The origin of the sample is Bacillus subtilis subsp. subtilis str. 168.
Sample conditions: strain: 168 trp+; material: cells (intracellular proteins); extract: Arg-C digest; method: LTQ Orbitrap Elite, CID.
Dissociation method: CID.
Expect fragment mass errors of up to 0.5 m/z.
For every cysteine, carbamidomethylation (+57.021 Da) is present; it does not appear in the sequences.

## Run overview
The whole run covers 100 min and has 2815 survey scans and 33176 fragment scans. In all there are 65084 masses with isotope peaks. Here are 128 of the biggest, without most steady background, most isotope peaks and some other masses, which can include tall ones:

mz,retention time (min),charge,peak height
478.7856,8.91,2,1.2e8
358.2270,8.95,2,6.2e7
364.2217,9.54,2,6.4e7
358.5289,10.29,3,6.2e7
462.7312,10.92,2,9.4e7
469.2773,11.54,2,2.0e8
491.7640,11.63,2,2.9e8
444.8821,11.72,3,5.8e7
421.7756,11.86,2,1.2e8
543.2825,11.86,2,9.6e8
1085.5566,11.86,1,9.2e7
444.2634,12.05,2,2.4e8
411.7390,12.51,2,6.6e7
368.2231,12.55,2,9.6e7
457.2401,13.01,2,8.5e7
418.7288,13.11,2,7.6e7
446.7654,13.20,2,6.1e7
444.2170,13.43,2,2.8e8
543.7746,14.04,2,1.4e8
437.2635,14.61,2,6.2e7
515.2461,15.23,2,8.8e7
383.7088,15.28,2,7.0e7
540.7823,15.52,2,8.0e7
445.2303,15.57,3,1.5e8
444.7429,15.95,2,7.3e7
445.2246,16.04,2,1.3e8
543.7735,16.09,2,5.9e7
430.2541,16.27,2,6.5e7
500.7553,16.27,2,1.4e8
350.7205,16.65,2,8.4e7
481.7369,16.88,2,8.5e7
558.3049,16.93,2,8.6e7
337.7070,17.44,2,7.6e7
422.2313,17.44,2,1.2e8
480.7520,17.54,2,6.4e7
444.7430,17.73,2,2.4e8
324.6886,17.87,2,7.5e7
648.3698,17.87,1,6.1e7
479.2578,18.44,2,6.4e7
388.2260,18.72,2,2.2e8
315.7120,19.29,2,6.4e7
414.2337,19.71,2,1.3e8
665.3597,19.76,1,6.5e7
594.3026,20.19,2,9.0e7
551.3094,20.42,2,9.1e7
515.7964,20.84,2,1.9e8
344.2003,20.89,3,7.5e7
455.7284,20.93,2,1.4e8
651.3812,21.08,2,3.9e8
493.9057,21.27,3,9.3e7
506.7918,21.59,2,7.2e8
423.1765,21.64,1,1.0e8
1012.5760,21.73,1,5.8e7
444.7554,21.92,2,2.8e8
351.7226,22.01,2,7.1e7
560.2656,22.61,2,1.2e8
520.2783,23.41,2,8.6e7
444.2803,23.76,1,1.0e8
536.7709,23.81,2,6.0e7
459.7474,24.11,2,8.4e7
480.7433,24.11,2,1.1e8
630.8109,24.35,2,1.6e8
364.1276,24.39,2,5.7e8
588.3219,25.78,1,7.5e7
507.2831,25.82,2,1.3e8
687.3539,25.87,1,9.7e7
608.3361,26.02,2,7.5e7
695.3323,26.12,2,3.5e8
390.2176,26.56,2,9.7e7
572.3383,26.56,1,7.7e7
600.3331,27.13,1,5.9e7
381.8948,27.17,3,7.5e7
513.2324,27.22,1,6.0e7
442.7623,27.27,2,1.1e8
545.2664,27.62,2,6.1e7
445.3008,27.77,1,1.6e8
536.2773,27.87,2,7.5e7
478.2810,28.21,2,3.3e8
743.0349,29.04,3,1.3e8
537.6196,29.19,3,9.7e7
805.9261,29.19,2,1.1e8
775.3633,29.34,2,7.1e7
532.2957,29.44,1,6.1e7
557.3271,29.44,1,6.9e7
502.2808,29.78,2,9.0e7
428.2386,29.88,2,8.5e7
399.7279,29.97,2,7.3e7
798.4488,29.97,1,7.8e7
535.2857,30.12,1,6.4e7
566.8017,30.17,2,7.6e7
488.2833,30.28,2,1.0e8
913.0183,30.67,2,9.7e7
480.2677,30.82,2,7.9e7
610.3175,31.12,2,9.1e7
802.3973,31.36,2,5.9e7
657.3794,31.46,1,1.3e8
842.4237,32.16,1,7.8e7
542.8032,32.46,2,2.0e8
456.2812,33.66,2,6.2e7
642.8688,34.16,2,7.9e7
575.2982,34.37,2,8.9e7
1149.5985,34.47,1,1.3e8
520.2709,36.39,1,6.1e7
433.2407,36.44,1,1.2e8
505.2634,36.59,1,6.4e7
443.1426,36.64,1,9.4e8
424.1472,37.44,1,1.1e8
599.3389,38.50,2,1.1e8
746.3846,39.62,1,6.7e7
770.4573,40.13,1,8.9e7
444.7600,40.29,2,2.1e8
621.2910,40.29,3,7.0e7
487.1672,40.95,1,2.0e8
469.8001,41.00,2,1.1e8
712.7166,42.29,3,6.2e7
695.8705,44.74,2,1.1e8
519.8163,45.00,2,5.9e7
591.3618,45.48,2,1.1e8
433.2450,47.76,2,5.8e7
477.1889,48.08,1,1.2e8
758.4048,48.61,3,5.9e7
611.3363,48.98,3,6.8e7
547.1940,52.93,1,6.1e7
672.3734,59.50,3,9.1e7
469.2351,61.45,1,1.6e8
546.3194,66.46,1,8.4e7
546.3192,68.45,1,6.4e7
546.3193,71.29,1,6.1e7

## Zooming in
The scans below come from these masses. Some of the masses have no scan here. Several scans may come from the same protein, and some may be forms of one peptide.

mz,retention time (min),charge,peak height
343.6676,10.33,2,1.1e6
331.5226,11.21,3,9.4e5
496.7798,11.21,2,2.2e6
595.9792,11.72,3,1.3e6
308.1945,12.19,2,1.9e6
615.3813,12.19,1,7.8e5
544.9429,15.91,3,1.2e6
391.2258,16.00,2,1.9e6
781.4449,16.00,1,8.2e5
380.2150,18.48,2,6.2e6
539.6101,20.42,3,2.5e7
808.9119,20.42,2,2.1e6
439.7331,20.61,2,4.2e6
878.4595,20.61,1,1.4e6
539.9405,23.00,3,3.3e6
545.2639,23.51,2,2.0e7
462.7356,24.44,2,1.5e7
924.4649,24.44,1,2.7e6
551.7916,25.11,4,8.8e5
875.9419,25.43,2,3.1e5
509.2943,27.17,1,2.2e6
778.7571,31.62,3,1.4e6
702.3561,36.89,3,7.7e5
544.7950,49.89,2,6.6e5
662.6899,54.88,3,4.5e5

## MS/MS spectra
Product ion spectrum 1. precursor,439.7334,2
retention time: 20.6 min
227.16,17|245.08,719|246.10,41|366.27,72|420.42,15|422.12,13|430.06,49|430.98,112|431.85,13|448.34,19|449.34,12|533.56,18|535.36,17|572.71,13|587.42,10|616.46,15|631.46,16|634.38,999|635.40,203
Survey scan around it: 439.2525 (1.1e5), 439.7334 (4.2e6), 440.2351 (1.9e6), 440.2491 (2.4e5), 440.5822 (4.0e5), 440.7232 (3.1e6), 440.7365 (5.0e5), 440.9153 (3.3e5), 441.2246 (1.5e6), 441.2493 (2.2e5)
Interpreted peaks: y2 (245.08), b7^2+ (366.27), b4-H2O (430.06), parent-H2O^2+ (430.98), b6 (634.38), b6 M+1 (635.40)
ID: KYGVSVPE
Match probability: 99%
Source protein: Succinate--CoA ligase [ADP-forming] subunit beta (sucC, P80886)

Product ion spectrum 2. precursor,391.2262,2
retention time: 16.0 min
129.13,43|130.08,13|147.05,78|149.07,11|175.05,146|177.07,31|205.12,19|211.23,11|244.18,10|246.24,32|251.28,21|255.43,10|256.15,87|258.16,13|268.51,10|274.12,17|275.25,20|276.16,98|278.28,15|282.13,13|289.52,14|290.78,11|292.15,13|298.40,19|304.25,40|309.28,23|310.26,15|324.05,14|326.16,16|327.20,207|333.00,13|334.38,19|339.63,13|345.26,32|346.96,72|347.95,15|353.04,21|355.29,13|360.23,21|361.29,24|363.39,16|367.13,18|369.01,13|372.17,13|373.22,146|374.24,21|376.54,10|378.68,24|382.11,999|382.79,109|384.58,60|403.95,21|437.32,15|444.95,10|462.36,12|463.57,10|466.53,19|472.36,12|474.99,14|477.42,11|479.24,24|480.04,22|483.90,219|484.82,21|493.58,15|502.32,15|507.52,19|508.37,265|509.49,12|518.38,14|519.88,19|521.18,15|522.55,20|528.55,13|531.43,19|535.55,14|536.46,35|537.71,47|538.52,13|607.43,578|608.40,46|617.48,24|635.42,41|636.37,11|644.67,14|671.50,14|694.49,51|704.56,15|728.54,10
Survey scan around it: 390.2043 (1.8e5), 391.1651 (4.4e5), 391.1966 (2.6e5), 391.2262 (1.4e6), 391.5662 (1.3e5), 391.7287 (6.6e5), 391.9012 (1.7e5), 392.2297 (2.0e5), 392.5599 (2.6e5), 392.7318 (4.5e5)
Interpreted peaks: y1-H2O (129.13), b2 (175.05), b3-H2O (256.15), y5^2+ (304.25), y3-H2O (327.20), y3 (345.26), parent-H2O^2+ (382.11), y4 (508.37), y4 M+1 (509.49), b5 (536.46), y5 (607.43), y5 M+1 (608.40), b6-H2O (617.48), b6 (635.42), b6 M+1 (636.37), y6 (694.49)
ID: SSVYVVK
Match probability: 99%
Source protein: Succinate--CoA ligase [ADP-forming] subunit beta (sucC, P80886)

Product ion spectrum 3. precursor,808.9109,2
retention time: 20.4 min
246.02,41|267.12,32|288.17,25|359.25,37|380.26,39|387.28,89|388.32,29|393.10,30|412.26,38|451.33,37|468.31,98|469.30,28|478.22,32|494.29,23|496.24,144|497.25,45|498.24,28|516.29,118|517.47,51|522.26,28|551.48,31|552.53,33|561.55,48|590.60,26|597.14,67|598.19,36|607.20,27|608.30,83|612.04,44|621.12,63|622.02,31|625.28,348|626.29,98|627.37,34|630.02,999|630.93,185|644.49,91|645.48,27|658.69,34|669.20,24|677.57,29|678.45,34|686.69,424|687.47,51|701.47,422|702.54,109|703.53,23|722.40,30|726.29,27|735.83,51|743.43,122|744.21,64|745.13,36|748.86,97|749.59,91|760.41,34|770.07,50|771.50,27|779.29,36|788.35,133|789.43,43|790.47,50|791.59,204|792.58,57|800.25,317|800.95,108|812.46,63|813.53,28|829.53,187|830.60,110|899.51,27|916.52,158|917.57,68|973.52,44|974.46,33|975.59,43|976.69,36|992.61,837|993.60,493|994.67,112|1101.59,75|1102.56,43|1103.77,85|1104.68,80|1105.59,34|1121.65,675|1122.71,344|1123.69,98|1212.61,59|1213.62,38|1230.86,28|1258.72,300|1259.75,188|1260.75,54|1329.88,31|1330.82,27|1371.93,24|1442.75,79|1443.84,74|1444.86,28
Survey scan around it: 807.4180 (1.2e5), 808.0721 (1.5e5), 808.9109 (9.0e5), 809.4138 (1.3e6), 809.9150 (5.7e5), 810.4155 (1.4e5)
Interpreted peaks: y2 (288.17), b3 (359.25), y3 (387.28), y3 M+1 (388.32), a4 (468.31), b4-H2O (478.22), b4 (496.24), b4 M+1 (497.25), y4 (516.29), y4 M+1 (517.47), b5-H2O (607.20), b5-NH3 (608.30), b5 (625.28), b5 M+1 (626.29), y10^2+ (630.02), y5 (644.49), y5 M+1 (645.48), y11^2+ (686.69), y6 (701.47), y6 M+1 (702.54), y12^2+ (743.43), a6 (760.41), b6 (788.35), b6 M+1 (789.43), parent-H2O^2+ (800.25), y7-NH3 (812.46), y7-NH3 M+1 (813.53), y7 (829.53), y7 M+1 (830.60), b7 (916.52), b7 M+1 (917.57), b8 (973.52), b8 M+1 (974.46), y8-NH3 (975.59), y8 (992.61), y8 M+1 (993.60), b9 (1101.59), b9 M+1 (1102.56), y9 (1121.65), y9 M+1 (1122.71), b10-H2O (1212.61), y10 (1258.72), y10 M+1 (1259.75), b12 (1442.75), b12 M+1 (1443.84)
ID: MNIHEYQGKEVLR
Match probability: 99%
Source protein: Succinate--CoA ligase [ADP-forming] subunit beta (sucC, P80886)

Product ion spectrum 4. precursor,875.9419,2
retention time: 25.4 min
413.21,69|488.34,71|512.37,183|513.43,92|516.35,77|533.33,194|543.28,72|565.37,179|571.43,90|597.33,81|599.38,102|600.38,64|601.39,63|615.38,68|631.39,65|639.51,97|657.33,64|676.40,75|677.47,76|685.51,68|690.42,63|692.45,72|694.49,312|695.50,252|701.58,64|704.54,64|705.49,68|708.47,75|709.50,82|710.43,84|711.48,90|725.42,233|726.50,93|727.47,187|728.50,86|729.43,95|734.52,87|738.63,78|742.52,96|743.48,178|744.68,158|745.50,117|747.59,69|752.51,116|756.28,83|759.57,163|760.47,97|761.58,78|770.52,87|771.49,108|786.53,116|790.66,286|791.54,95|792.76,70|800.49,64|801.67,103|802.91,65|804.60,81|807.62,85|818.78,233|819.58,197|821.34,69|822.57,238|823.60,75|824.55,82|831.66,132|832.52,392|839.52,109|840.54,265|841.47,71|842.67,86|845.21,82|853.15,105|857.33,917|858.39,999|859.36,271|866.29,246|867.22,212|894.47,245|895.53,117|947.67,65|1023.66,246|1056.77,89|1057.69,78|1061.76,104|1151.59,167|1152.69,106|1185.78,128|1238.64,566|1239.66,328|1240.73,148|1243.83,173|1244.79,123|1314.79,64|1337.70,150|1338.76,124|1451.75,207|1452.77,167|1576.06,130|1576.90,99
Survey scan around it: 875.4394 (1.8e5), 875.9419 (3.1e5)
Interpreted peaks: b4 (413.21), b5 (512.37), y4 (565.37), a6 (571.43), b6 (599.38), y5-H2O (676.40), y5-NH3 (677.47), y5 (694.49), b7-H2O (709.50), b7-NH3 (710.43), b7 (727.47), b7 M+1 (728.50), y13^2+ (790.66), b8-NH3 (839.52), y7 (894.47), y7 M+1 (895.53), y8 (1023.66), b10 (1056.77), y9 (1151.59), y9 M+1 (1152.69), b11 (1185.78), y10 (1238.64), y10 M+1 (1239.66), y11 (1337.70), y11 M+1 (1338.76), y12 (1451.75), y12 M+1 (1452.77)
ID: IGKNVSQESIEQFDR as its M+1 isotope
Match probability: 90%
Source protein: Acetoin utilization protein AcuA (acuA, P39065)

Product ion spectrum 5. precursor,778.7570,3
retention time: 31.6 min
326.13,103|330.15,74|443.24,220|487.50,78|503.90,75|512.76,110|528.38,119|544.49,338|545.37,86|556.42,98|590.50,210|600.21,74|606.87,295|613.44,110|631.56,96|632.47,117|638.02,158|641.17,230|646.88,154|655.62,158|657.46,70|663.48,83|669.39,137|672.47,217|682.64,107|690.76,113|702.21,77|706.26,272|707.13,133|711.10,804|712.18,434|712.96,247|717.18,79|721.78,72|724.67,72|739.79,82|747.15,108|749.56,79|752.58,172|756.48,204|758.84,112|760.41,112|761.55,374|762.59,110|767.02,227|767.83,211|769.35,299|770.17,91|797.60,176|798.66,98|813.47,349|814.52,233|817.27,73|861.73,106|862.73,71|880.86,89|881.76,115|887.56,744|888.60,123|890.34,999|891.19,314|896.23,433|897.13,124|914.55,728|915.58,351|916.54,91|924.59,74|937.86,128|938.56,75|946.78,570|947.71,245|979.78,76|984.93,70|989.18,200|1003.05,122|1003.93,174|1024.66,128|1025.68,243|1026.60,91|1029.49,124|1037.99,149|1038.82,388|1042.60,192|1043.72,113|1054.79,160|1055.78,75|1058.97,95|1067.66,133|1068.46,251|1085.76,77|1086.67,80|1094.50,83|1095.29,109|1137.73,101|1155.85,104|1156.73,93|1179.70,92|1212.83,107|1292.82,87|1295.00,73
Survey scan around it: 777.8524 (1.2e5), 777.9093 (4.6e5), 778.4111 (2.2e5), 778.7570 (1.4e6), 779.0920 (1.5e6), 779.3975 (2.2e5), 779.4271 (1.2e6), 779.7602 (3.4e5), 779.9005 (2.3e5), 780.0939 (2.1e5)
Interpreted peaks: b3 (330.15), b4 (443.24), y4 (487.50), y5 (544.49), y5 M+1 (545.37), b5 (556.42), y11^2+ (590.50), b6 (613.44), y12^2+ (641.17), b12^2+ (646.88), y13^2+ (690.76), b13^2+ (711.10), y14^2+ (747.15), y7 (756.48), b14^2+ (761.55), y15^2+ (797.60), y8 (813.47), y8 M+1 (814.52), y16^2+ (861.73), y17^2+ (890.34), b17^2+ (896.23), y9 (914.55), y9 M+1 (915.58), b18^2+ (924.59), b9-NH3 (938.56), y18^2+ (946.78), b19-H2O^2+ (979.78), y19^2+ (1003.05), b20^2+ (1037.99), y10 (1042.60), y10 M+1 (1043.72), b10 (1054.79), b10 M+1 (1055.78), y20^2+ (1067.66), b21-H2O^2+ (1085.76), b11 (1155.85), b11 M+1 (1156.73), y11 (1179.70), b12 (1292.82)
ID: AEELLGKTLVTHQTGPDGQVIK
Match probability: 99%
Source protein: Succinate--CoA ligase [ADP-forming] subunit beta (sucC, P80886)

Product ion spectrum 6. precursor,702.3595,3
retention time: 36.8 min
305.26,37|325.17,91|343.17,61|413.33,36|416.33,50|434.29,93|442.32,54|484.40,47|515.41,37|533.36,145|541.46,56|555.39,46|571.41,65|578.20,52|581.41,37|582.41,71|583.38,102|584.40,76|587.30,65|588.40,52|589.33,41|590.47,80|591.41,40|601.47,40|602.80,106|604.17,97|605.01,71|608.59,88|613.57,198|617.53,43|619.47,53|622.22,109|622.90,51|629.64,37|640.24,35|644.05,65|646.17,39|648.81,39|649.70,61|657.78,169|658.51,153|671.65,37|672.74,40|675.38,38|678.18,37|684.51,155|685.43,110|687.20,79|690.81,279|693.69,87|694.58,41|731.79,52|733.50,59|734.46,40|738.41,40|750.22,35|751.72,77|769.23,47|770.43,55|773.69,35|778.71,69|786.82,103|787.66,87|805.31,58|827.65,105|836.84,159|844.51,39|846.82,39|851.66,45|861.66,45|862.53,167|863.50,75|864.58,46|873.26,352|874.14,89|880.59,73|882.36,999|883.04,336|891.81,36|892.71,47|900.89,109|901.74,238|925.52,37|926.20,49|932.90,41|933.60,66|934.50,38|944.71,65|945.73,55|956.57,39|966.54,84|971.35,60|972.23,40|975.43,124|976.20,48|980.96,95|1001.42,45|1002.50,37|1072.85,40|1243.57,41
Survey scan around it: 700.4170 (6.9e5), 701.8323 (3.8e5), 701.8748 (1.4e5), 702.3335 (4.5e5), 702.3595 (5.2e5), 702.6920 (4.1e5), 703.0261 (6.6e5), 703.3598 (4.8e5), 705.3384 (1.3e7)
Interpreted peaks: y3 (305.26), b4-H2O (325.17), b4 (343.17), y4 (434.29), y5 (533.36), y6 (604.17), b13-H2O^2+ (613.57), b13^2+ (622.22), y7 (733.50), b16^2+ (786.82), b17-H2O^2+ (827.65), b17^2+ (836.84), y8 (862.53), y8 M+1 (863.50), y17-H2O^2+ (873.26), y17^2+ (882.36), b18^2+ (900.89), y9 (933.60), y9 M+1 (934.50), y19^2+ (975.43)
ID: GVSVPEGKVAFTAEEAVESAK
Match probability: 99%
Source protein: Succinate--CoA ligase [ADP-forming] subunit beta (sucC, P80886)

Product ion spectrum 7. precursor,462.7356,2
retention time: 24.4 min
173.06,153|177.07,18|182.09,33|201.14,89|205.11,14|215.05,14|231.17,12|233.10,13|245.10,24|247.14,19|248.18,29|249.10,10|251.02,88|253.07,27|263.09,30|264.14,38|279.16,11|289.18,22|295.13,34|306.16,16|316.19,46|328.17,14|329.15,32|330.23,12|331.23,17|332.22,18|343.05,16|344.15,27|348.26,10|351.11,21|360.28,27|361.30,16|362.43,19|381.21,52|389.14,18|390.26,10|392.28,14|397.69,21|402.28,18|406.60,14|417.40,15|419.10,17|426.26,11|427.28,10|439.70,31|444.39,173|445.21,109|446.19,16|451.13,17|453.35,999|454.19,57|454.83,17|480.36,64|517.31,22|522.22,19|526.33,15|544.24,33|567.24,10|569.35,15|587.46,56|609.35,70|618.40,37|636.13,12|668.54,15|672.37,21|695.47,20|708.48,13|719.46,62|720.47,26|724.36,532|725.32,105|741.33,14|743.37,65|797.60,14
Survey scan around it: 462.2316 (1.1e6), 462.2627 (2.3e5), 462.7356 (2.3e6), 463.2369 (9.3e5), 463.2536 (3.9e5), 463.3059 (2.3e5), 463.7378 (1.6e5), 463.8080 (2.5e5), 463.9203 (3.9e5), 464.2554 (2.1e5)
Interpreted peaks: a2 (173.06), y1 (182.09), b2 (201.14), y2 (253.07), b3 (316.19), y3 (381.21), b4 (445.21), b4 M+1 (446.19), parent-H2O^2+ (453.35), y4 (480.36), b5 (544.24), y5 (609.35), b6 (672.37), y6 (724.36), y6 M+1 (725.32), b7 (743.37)
ID: SLDEVKAY
Match probability: 99%
Source protein: Succinate--CoA ligase [ADP-forming] subunit beta (sucC, P80886)

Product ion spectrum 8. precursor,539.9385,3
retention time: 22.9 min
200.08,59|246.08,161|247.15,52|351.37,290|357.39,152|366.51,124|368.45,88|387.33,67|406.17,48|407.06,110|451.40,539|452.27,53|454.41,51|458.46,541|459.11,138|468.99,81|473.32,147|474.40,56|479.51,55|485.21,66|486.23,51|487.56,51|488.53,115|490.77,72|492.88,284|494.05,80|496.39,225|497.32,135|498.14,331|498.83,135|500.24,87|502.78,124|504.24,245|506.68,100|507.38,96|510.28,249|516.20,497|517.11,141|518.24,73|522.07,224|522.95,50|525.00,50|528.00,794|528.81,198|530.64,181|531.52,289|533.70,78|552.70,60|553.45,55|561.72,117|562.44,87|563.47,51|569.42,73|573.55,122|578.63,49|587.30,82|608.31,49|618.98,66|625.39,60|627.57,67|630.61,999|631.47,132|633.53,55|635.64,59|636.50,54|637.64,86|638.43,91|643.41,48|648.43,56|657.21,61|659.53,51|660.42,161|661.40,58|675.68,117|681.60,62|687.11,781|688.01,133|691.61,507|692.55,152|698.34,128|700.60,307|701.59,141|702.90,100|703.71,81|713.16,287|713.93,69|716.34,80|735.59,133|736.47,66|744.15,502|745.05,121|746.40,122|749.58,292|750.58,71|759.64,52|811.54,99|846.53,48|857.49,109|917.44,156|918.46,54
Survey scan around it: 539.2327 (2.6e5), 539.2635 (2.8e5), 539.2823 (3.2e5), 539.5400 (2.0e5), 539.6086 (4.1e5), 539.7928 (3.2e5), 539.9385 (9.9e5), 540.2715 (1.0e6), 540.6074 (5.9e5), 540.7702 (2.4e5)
Against scan 3, this peptide measures about 0.99 Da heavier. The peaks in common include scan 3's b5, y3, y4 and y11^2+.
Interpreted peaks: b2 (246.08), y6^2+ (351.37), y3 (387.33), y11^3+ (458.46), b4 or y12^3+ (496.39), y4 (516.20), y4 M+1 (517.11), y9^2+ (561.72), b5 (625.39), y10^2+ (630.61), y11^2+ (687.11), y12^2+ (744.15), b7 (917.44), b7 M+1 (918.46)
ID: MNIHEYQ(deam)GKEVLR
Match probability: 95%
Source protein: Succinate--CoA ligase [ADP-forming] subunit beta (sucC, P80886)

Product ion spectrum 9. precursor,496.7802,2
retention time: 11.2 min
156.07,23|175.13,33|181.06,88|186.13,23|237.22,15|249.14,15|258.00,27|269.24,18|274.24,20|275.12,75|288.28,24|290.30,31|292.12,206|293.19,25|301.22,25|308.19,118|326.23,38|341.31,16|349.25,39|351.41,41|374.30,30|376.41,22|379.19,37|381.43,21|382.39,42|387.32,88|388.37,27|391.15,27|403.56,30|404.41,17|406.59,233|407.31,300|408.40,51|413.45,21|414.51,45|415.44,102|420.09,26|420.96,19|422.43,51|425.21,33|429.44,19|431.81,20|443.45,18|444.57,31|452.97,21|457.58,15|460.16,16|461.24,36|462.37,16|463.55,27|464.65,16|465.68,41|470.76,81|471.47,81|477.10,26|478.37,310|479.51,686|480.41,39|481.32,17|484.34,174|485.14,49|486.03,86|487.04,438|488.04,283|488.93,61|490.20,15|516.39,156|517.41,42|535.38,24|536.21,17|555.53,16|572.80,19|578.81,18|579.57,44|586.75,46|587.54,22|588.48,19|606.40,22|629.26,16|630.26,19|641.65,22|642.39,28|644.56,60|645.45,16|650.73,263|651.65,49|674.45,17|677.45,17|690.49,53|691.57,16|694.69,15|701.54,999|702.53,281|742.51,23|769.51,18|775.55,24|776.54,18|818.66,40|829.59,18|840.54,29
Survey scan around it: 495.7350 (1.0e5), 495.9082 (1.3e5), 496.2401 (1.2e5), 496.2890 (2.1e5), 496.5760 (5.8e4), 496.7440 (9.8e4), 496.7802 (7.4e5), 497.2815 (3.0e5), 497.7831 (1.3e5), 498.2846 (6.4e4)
Relative to scan 3, the neutral mass is about 624.26 Da lighter. Shared peaks include scan 3's y2, y3, y4, y5 and y6. Shifted by that mass: scan 3's b7 to 292.12 (b2 here), b8 to 349.25 (b3 here).
Interpreted peaks: y1 (175.13), b2-NH3 (275.12), y2 (288.28), b2 (292.12), b3 (349.25), y3 (387.32), y3 M+1 (388.37), y7^2+ (415.44), y4 (516.39), y4 M+1 (517.41), b5 (606.40), y5 (644.56), y5 M+1 (645.45), y6 (701.54), y6 M+1 (702.53)
ID: YQGKEVLR
Match probability: 99%
Source protein: Succinate--CoA ligase [ADP-forming] subunit beta (sucC, P80886)

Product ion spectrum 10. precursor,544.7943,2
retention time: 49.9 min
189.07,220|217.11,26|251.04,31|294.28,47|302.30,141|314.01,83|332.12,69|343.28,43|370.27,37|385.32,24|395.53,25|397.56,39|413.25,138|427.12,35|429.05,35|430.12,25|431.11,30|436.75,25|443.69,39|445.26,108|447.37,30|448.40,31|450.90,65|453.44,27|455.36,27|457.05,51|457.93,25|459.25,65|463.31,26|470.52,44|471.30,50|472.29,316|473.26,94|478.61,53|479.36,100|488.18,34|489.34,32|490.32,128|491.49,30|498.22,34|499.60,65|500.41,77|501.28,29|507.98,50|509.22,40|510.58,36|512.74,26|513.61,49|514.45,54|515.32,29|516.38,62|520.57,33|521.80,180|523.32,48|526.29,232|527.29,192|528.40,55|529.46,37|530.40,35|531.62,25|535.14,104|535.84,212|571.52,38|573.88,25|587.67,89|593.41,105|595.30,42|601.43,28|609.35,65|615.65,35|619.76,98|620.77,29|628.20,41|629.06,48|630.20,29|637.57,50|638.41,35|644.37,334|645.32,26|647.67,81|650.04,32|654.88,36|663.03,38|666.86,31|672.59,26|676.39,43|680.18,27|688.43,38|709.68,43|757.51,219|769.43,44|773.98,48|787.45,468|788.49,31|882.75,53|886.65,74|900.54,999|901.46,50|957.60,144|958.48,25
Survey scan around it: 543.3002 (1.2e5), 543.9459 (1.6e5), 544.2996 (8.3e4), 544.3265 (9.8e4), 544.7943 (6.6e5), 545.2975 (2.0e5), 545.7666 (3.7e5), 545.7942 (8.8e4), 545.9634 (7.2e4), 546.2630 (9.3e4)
Interpreted peaks: y2 (189.07), y3 (302.30), b3 (332.12), b4 (445.26), b9^2+ (479.36), parent-H2O^2+ (535.84), y6 (644.37), y6 M+1 (645.32), b6 (688.43), y7 (757.51), b7-H2O (769.43), b7 (787.45), b7 M+1 (788.49), y8 (886.65), b8 (900.54), b8 M+1 (901.46), b9 (957.60), b9 M+1 (958.48)
ID: DSEIDKVIGL
Match probability: 99%
Source protein: Transcriptional regulatory protein WalR (walR, P37478)

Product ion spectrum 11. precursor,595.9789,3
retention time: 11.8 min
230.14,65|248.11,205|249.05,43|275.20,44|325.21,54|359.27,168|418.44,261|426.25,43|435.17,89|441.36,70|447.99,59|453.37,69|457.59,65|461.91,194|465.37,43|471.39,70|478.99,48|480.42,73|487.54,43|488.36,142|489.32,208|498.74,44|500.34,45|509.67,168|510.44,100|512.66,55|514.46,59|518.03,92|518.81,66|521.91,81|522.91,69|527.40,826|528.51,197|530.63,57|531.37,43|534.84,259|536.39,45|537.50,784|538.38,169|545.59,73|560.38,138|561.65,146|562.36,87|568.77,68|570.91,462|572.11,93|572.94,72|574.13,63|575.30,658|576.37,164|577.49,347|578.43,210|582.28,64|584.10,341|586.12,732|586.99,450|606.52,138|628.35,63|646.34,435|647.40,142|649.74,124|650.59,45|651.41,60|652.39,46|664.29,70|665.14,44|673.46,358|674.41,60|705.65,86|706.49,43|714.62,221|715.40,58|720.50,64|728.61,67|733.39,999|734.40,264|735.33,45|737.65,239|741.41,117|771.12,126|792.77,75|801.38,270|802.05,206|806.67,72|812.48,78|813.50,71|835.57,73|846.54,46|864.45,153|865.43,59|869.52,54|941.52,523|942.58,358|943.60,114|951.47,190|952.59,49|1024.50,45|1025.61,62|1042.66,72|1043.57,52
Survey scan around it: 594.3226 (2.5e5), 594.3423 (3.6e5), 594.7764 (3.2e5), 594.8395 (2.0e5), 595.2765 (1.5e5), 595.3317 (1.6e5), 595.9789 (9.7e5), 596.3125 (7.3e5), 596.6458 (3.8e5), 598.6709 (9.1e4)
Interpreted peaks: y3 (359.27), b8^2+ (418.44), b4 (441.36), b9^2+ (461.91), y4 (488.36), b10^2+ (527.40), y15^3+ (534.84), b5-H2O or y11-H2O^2+ (560.38), b11^2+ (570.91), y5 (575.30), y5 M+1 (576.37), b12^2+ (606.52), y6-H2O (628.35), y6 (646.34), y6 M+1 (647.40), b13^2+ (649.74), y13^2+ (673.46), b14^2+ (714.62), y7 (733.39), y7 M+1 (734.40), y14^2+ (737.65), b15^2+ (771.12), y15^2+ (801.38), b8 (835.57), y8 (864.45), y8 M+1 (865.43), y9 (951.47), y9 M+1 (952.59)
ID: ALKKHAGESMSASEIAR
Match probability: 99%
Source protein: ATP-dependent protease subunit ClpQ (clpQ, P39070)

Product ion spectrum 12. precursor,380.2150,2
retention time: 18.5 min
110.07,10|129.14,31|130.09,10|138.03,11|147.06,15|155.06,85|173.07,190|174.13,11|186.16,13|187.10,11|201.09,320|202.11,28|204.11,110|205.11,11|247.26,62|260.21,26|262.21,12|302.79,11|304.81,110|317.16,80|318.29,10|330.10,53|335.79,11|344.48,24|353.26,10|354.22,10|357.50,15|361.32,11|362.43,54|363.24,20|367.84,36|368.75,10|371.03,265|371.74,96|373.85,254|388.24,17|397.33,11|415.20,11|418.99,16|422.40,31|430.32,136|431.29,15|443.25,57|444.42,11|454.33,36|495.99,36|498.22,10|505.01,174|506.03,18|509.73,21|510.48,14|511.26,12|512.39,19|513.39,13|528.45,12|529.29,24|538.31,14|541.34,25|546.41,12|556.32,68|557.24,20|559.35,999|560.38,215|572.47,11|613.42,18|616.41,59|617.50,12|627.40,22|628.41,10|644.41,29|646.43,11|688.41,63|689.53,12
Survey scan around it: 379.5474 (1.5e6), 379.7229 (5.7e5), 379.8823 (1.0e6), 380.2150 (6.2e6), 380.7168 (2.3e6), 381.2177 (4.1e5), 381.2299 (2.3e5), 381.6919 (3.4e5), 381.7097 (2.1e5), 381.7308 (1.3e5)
Against scan 5, the neutral mass is about 1574.83 Da lighter. The peaks in common include that scan's b3, b4 and b5.
Interpreted peaks: y1-H2O (129.14), a2 (173.07), b2 (201.09), y2 (204.11), y3 (317.16), b3 (330.10), parent-H2O^2+ (371.03), y4 (430.32), y4 M+1 (431.29), b4 (443.25), b4 M+1 (444.42), y5-H2O (541.34), b5 (556.32), b5 M+1 (557.24), y5 (559.35), y5 M+1 (560.38), y6 (688.41), y6 M+1 (689.53)
ID: AEELLGK
Match probability: 95%
Source protein: Succinate--CoA ligase [ADP-forming] subunit beta (sucC, P80886)

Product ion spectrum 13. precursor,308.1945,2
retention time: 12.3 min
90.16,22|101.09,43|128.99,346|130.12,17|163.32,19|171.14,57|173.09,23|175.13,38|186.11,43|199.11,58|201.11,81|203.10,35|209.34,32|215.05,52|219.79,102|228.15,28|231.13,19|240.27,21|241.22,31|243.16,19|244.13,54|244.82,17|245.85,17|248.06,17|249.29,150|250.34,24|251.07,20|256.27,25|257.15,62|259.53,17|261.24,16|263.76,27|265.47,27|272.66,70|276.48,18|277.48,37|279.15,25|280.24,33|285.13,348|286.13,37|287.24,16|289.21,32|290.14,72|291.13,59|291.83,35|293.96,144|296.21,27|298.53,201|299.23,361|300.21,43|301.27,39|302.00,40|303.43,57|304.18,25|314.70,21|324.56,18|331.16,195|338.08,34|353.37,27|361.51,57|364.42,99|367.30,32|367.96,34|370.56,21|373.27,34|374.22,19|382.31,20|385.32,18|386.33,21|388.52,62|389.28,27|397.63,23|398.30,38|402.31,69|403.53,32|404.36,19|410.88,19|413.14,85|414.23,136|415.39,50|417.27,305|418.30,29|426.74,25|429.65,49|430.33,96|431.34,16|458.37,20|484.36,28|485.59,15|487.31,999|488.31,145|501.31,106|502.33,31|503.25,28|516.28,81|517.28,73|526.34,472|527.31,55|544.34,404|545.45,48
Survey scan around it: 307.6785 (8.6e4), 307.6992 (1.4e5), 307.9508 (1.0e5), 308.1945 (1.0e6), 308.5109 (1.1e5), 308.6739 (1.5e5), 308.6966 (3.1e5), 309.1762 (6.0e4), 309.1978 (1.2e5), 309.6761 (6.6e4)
Interpreted peaks: a2 (101.09), b2 (128.99), b3 (186.11), y2 (203.10), b4 (285.13), parent-H2O^2+ (299.23), y3 (331.16), b5 (413.14), y4 (430.33), y4 M+1 (431.34), y5 (487.31), y5 M+1 (488.31), b6 (526.34), y6 (544.34), y6 M+1 (545.45)
ID: AGGVKIA
Match probability: 98%
Source protein: Succinate--CoA ligase [ADP-forming] subunit beta (sucC, P80886)

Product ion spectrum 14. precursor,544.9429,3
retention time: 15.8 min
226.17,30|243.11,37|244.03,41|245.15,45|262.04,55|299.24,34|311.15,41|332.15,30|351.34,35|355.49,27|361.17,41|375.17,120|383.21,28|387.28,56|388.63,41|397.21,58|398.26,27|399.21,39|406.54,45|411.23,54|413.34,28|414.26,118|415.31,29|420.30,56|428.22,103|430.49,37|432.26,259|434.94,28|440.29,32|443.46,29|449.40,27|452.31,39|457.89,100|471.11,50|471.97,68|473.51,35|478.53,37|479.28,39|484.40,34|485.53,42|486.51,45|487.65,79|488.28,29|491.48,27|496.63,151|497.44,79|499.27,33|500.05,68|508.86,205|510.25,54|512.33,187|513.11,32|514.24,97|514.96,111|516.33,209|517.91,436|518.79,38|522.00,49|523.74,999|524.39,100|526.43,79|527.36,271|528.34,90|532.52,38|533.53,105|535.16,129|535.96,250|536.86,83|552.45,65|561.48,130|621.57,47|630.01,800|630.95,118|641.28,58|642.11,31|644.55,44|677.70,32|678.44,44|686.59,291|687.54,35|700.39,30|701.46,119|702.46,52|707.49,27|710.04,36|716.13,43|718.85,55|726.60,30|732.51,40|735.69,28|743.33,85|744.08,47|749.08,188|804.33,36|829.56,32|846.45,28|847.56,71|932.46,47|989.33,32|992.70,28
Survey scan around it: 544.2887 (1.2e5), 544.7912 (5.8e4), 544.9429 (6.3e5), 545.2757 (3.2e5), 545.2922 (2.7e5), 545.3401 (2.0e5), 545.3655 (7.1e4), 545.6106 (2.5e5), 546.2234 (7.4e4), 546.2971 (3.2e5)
Relative to scan 3, this peptide measures about 16.00 Da heavier. The peaks in common include that scan's y4, y5, y6, y7, y8, y10^2+, y11^2+ and y12^2+. Moved by the same mass: scan 3's b3 to 375.17, b4 to 512.33, b5 to 641.28, b6 to 804.33, b7 to 932.46.
Interpreted peaks: b2 (262.04), b3 (375.17), y3 (387.28), b7-H2O^2+ or y11^3+ (457.89), b4 (512.33), y4 (516.33), y9^2+ (561.48), y10^2+ (630.01), b5 (641.28), b5 M+1 (642.11), y5 (644.55), y11^2+ (686.59), y6 (701.46), y6 M+1 (702.46), y12^2+ (743.33), b6 (804.33), y7 (829.56), b7 (932.46), y8 (992.70)
ID: M(ox)NIHEYQGKEVLR
Match probability: 99%
Source protein: Succinate--CoA ligase [ADP-forming] subunit beta (sucC, P80886)

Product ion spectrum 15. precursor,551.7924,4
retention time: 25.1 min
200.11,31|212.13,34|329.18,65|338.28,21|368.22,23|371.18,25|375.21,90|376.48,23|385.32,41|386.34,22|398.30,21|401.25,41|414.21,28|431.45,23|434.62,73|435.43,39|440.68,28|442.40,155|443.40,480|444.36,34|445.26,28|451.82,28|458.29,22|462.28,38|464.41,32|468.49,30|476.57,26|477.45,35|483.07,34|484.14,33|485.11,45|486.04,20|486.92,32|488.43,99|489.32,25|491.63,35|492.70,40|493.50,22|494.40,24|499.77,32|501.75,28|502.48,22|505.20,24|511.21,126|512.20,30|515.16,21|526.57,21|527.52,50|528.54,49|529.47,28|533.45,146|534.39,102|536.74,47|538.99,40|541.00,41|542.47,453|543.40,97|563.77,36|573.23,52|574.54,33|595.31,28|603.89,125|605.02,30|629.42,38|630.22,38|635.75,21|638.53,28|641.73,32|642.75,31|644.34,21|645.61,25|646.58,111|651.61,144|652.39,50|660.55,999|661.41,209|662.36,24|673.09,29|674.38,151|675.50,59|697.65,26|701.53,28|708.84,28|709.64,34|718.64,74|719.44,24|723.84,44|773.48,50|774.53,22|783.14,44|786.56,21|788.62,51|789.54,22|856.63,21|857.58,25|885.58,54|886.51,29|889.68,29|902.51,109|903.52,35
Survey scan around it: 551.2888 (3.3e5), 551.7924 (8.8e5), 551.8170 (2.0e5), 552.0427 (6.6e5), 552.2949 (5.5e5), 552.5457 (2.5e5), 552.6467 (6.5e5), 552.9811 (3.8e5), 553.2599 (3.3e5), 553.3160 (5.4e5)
Interpreted peaks: y3 (375.21), y4 (488.43), y4 M+1 (489.32), b13^3+ (511.21), y10^2+ (603.89), b11-H2O^2+ (651.61), b11^2+ (660.55), y5 (674.38), y5 M+1 (675.50), y6 (788.62), y6 M+1 (789.54), y7 (885.58), y7 M+1 (886.51)
ID: LREKIEDNPSHPNWIVTR
Match probability: 99%
Source protein: Transcriptional regulatory protein WalR (walR, P37478)

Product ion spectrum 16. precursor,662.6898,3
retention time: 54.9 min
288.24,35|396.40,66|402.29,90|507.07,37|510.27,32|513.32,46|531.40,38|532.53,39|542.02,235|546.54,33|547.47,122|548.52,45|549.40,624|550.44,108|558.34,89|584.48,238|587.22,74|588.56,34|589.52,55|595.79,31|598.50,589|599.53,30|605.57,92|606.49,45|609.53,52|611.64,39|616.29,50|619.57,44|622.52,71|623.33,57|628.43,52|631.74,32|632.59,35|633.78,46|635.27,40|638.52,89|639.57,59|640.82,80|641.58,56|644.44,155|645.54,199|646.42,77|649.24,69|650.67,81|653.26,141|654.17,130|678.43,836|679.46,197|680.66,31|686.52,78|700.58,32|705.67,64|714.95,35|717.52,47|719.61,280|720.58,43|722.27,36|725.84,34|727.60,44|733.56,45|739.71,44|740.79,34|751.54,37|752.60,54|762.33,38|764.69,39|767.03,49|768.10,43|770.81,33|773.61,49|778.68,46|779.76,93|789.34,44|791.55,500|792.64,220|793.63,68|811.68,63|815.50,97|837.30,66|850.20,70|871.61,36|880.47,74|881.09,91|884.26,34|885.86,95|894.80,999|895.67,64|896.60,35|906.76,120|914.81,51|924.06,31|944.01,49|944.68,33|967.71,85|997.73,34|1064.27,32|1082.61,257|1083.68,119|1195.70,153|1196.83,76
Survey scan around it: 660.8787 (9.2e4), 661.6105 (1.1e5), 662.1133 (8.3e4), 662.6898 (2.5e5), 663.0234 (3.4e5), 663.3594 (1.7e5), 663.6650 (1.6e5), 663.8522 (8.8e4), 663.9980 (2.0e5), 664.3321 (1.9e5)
Interpreted peaks: y2 (288.24), y3 (402.29), y4-H2O (531.40), b10^2+ (542.02), y4 (549.40), y4 M+1 (550.44), b5 (558.34), b11^2+ (598.50), y5 (678.43), y5 M+1 (679.46), y12^2+ (714.95), b13^2+ (719.61), y13^2+ (779.76), y6 (791.55), y6 M+1 (792.64), y15^2+ (894.80), b16^2+ (906.76), b9 (967.71), b10 (1082.61), b10 M+1 (1083.68), b11 (1195.70), b11 M+1 (1196.83)
ID: VVDDEKPIADILEFNLR
Match probability: 99%
Source protein: Transcriptional regulatory protein WalR (walR, P37478)

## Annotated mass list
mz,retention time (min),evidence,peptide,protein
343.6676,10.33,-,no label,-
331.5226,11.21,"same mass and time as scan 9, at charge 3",YQGKEVLR,sucC
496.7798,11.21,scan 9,YQGKEVLR,sucC
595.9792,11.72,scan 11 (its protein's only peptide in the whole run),ALKKHAGESMSASEIAR,clpQ (rests on one peptide)
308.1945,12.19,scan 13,AGGVKIA,sucC
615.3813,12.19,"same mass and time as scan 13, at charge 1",AGGVKIA,sucC
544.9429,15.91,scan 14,M(ox)NIHEYQGKEVLR,sucC
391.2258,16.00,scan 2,SSVYVVK,sucC
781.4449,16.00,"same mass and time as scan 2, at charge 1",SSVYVVK,sucC
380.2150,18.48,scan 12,AEELLGK,sucC
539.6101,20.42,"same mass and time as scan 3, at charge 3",MNIHEYQGKEVLR,sucC
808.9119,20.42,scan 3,MNIHEYQGKEVLR,sucC
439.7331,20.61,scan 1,KYGVSVPE,sucC
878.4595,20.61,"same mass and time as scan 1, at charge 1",KYGVSVPE,sucC
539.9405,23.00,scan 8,MNIHEYQ(deam)GKEVLR,sucC
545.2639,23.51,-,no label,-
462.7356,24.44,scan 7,SLDEVKAY,sucC
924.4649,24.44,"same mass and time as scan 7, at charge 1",SLDEVKAY,sucC
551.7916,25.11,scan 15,LREKIEDNPSHPNWIVTR,walR
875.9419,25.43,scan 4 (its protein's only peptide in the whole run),IGKNVSQESIEQFDR as its M+1 isotope,acuA (rests on one peptide)
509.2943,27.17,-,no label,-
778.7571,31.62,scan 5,AEELLGKTLVTHQTGPDGQVIK,sucC
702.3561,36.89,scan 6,GVSVPEGKVAFTAEEAVESAK,sucC
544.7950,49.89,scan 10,DSEIDKVIGL,walR
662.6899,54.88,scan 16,VVDDEKPIADILEFNLR,walR

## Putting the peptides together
- Scans 1, 2, 3, 5, 6, 7, 8, 9, 12, 13 and 14: 9 peptides of Succinate--CoA ligase [ADP-forming] subunit beta (sucC, P80886). These scans cover residues 1-36, 40-46, 57-63 and 65-94 of its 385 residues.
- Scans 10, 15 and 16: 3 peptides of Transcriptional regulatory protein WalR (walR, P37478). These scans cover residues 7-23, 83-92 and 205-222 of its 235 residues.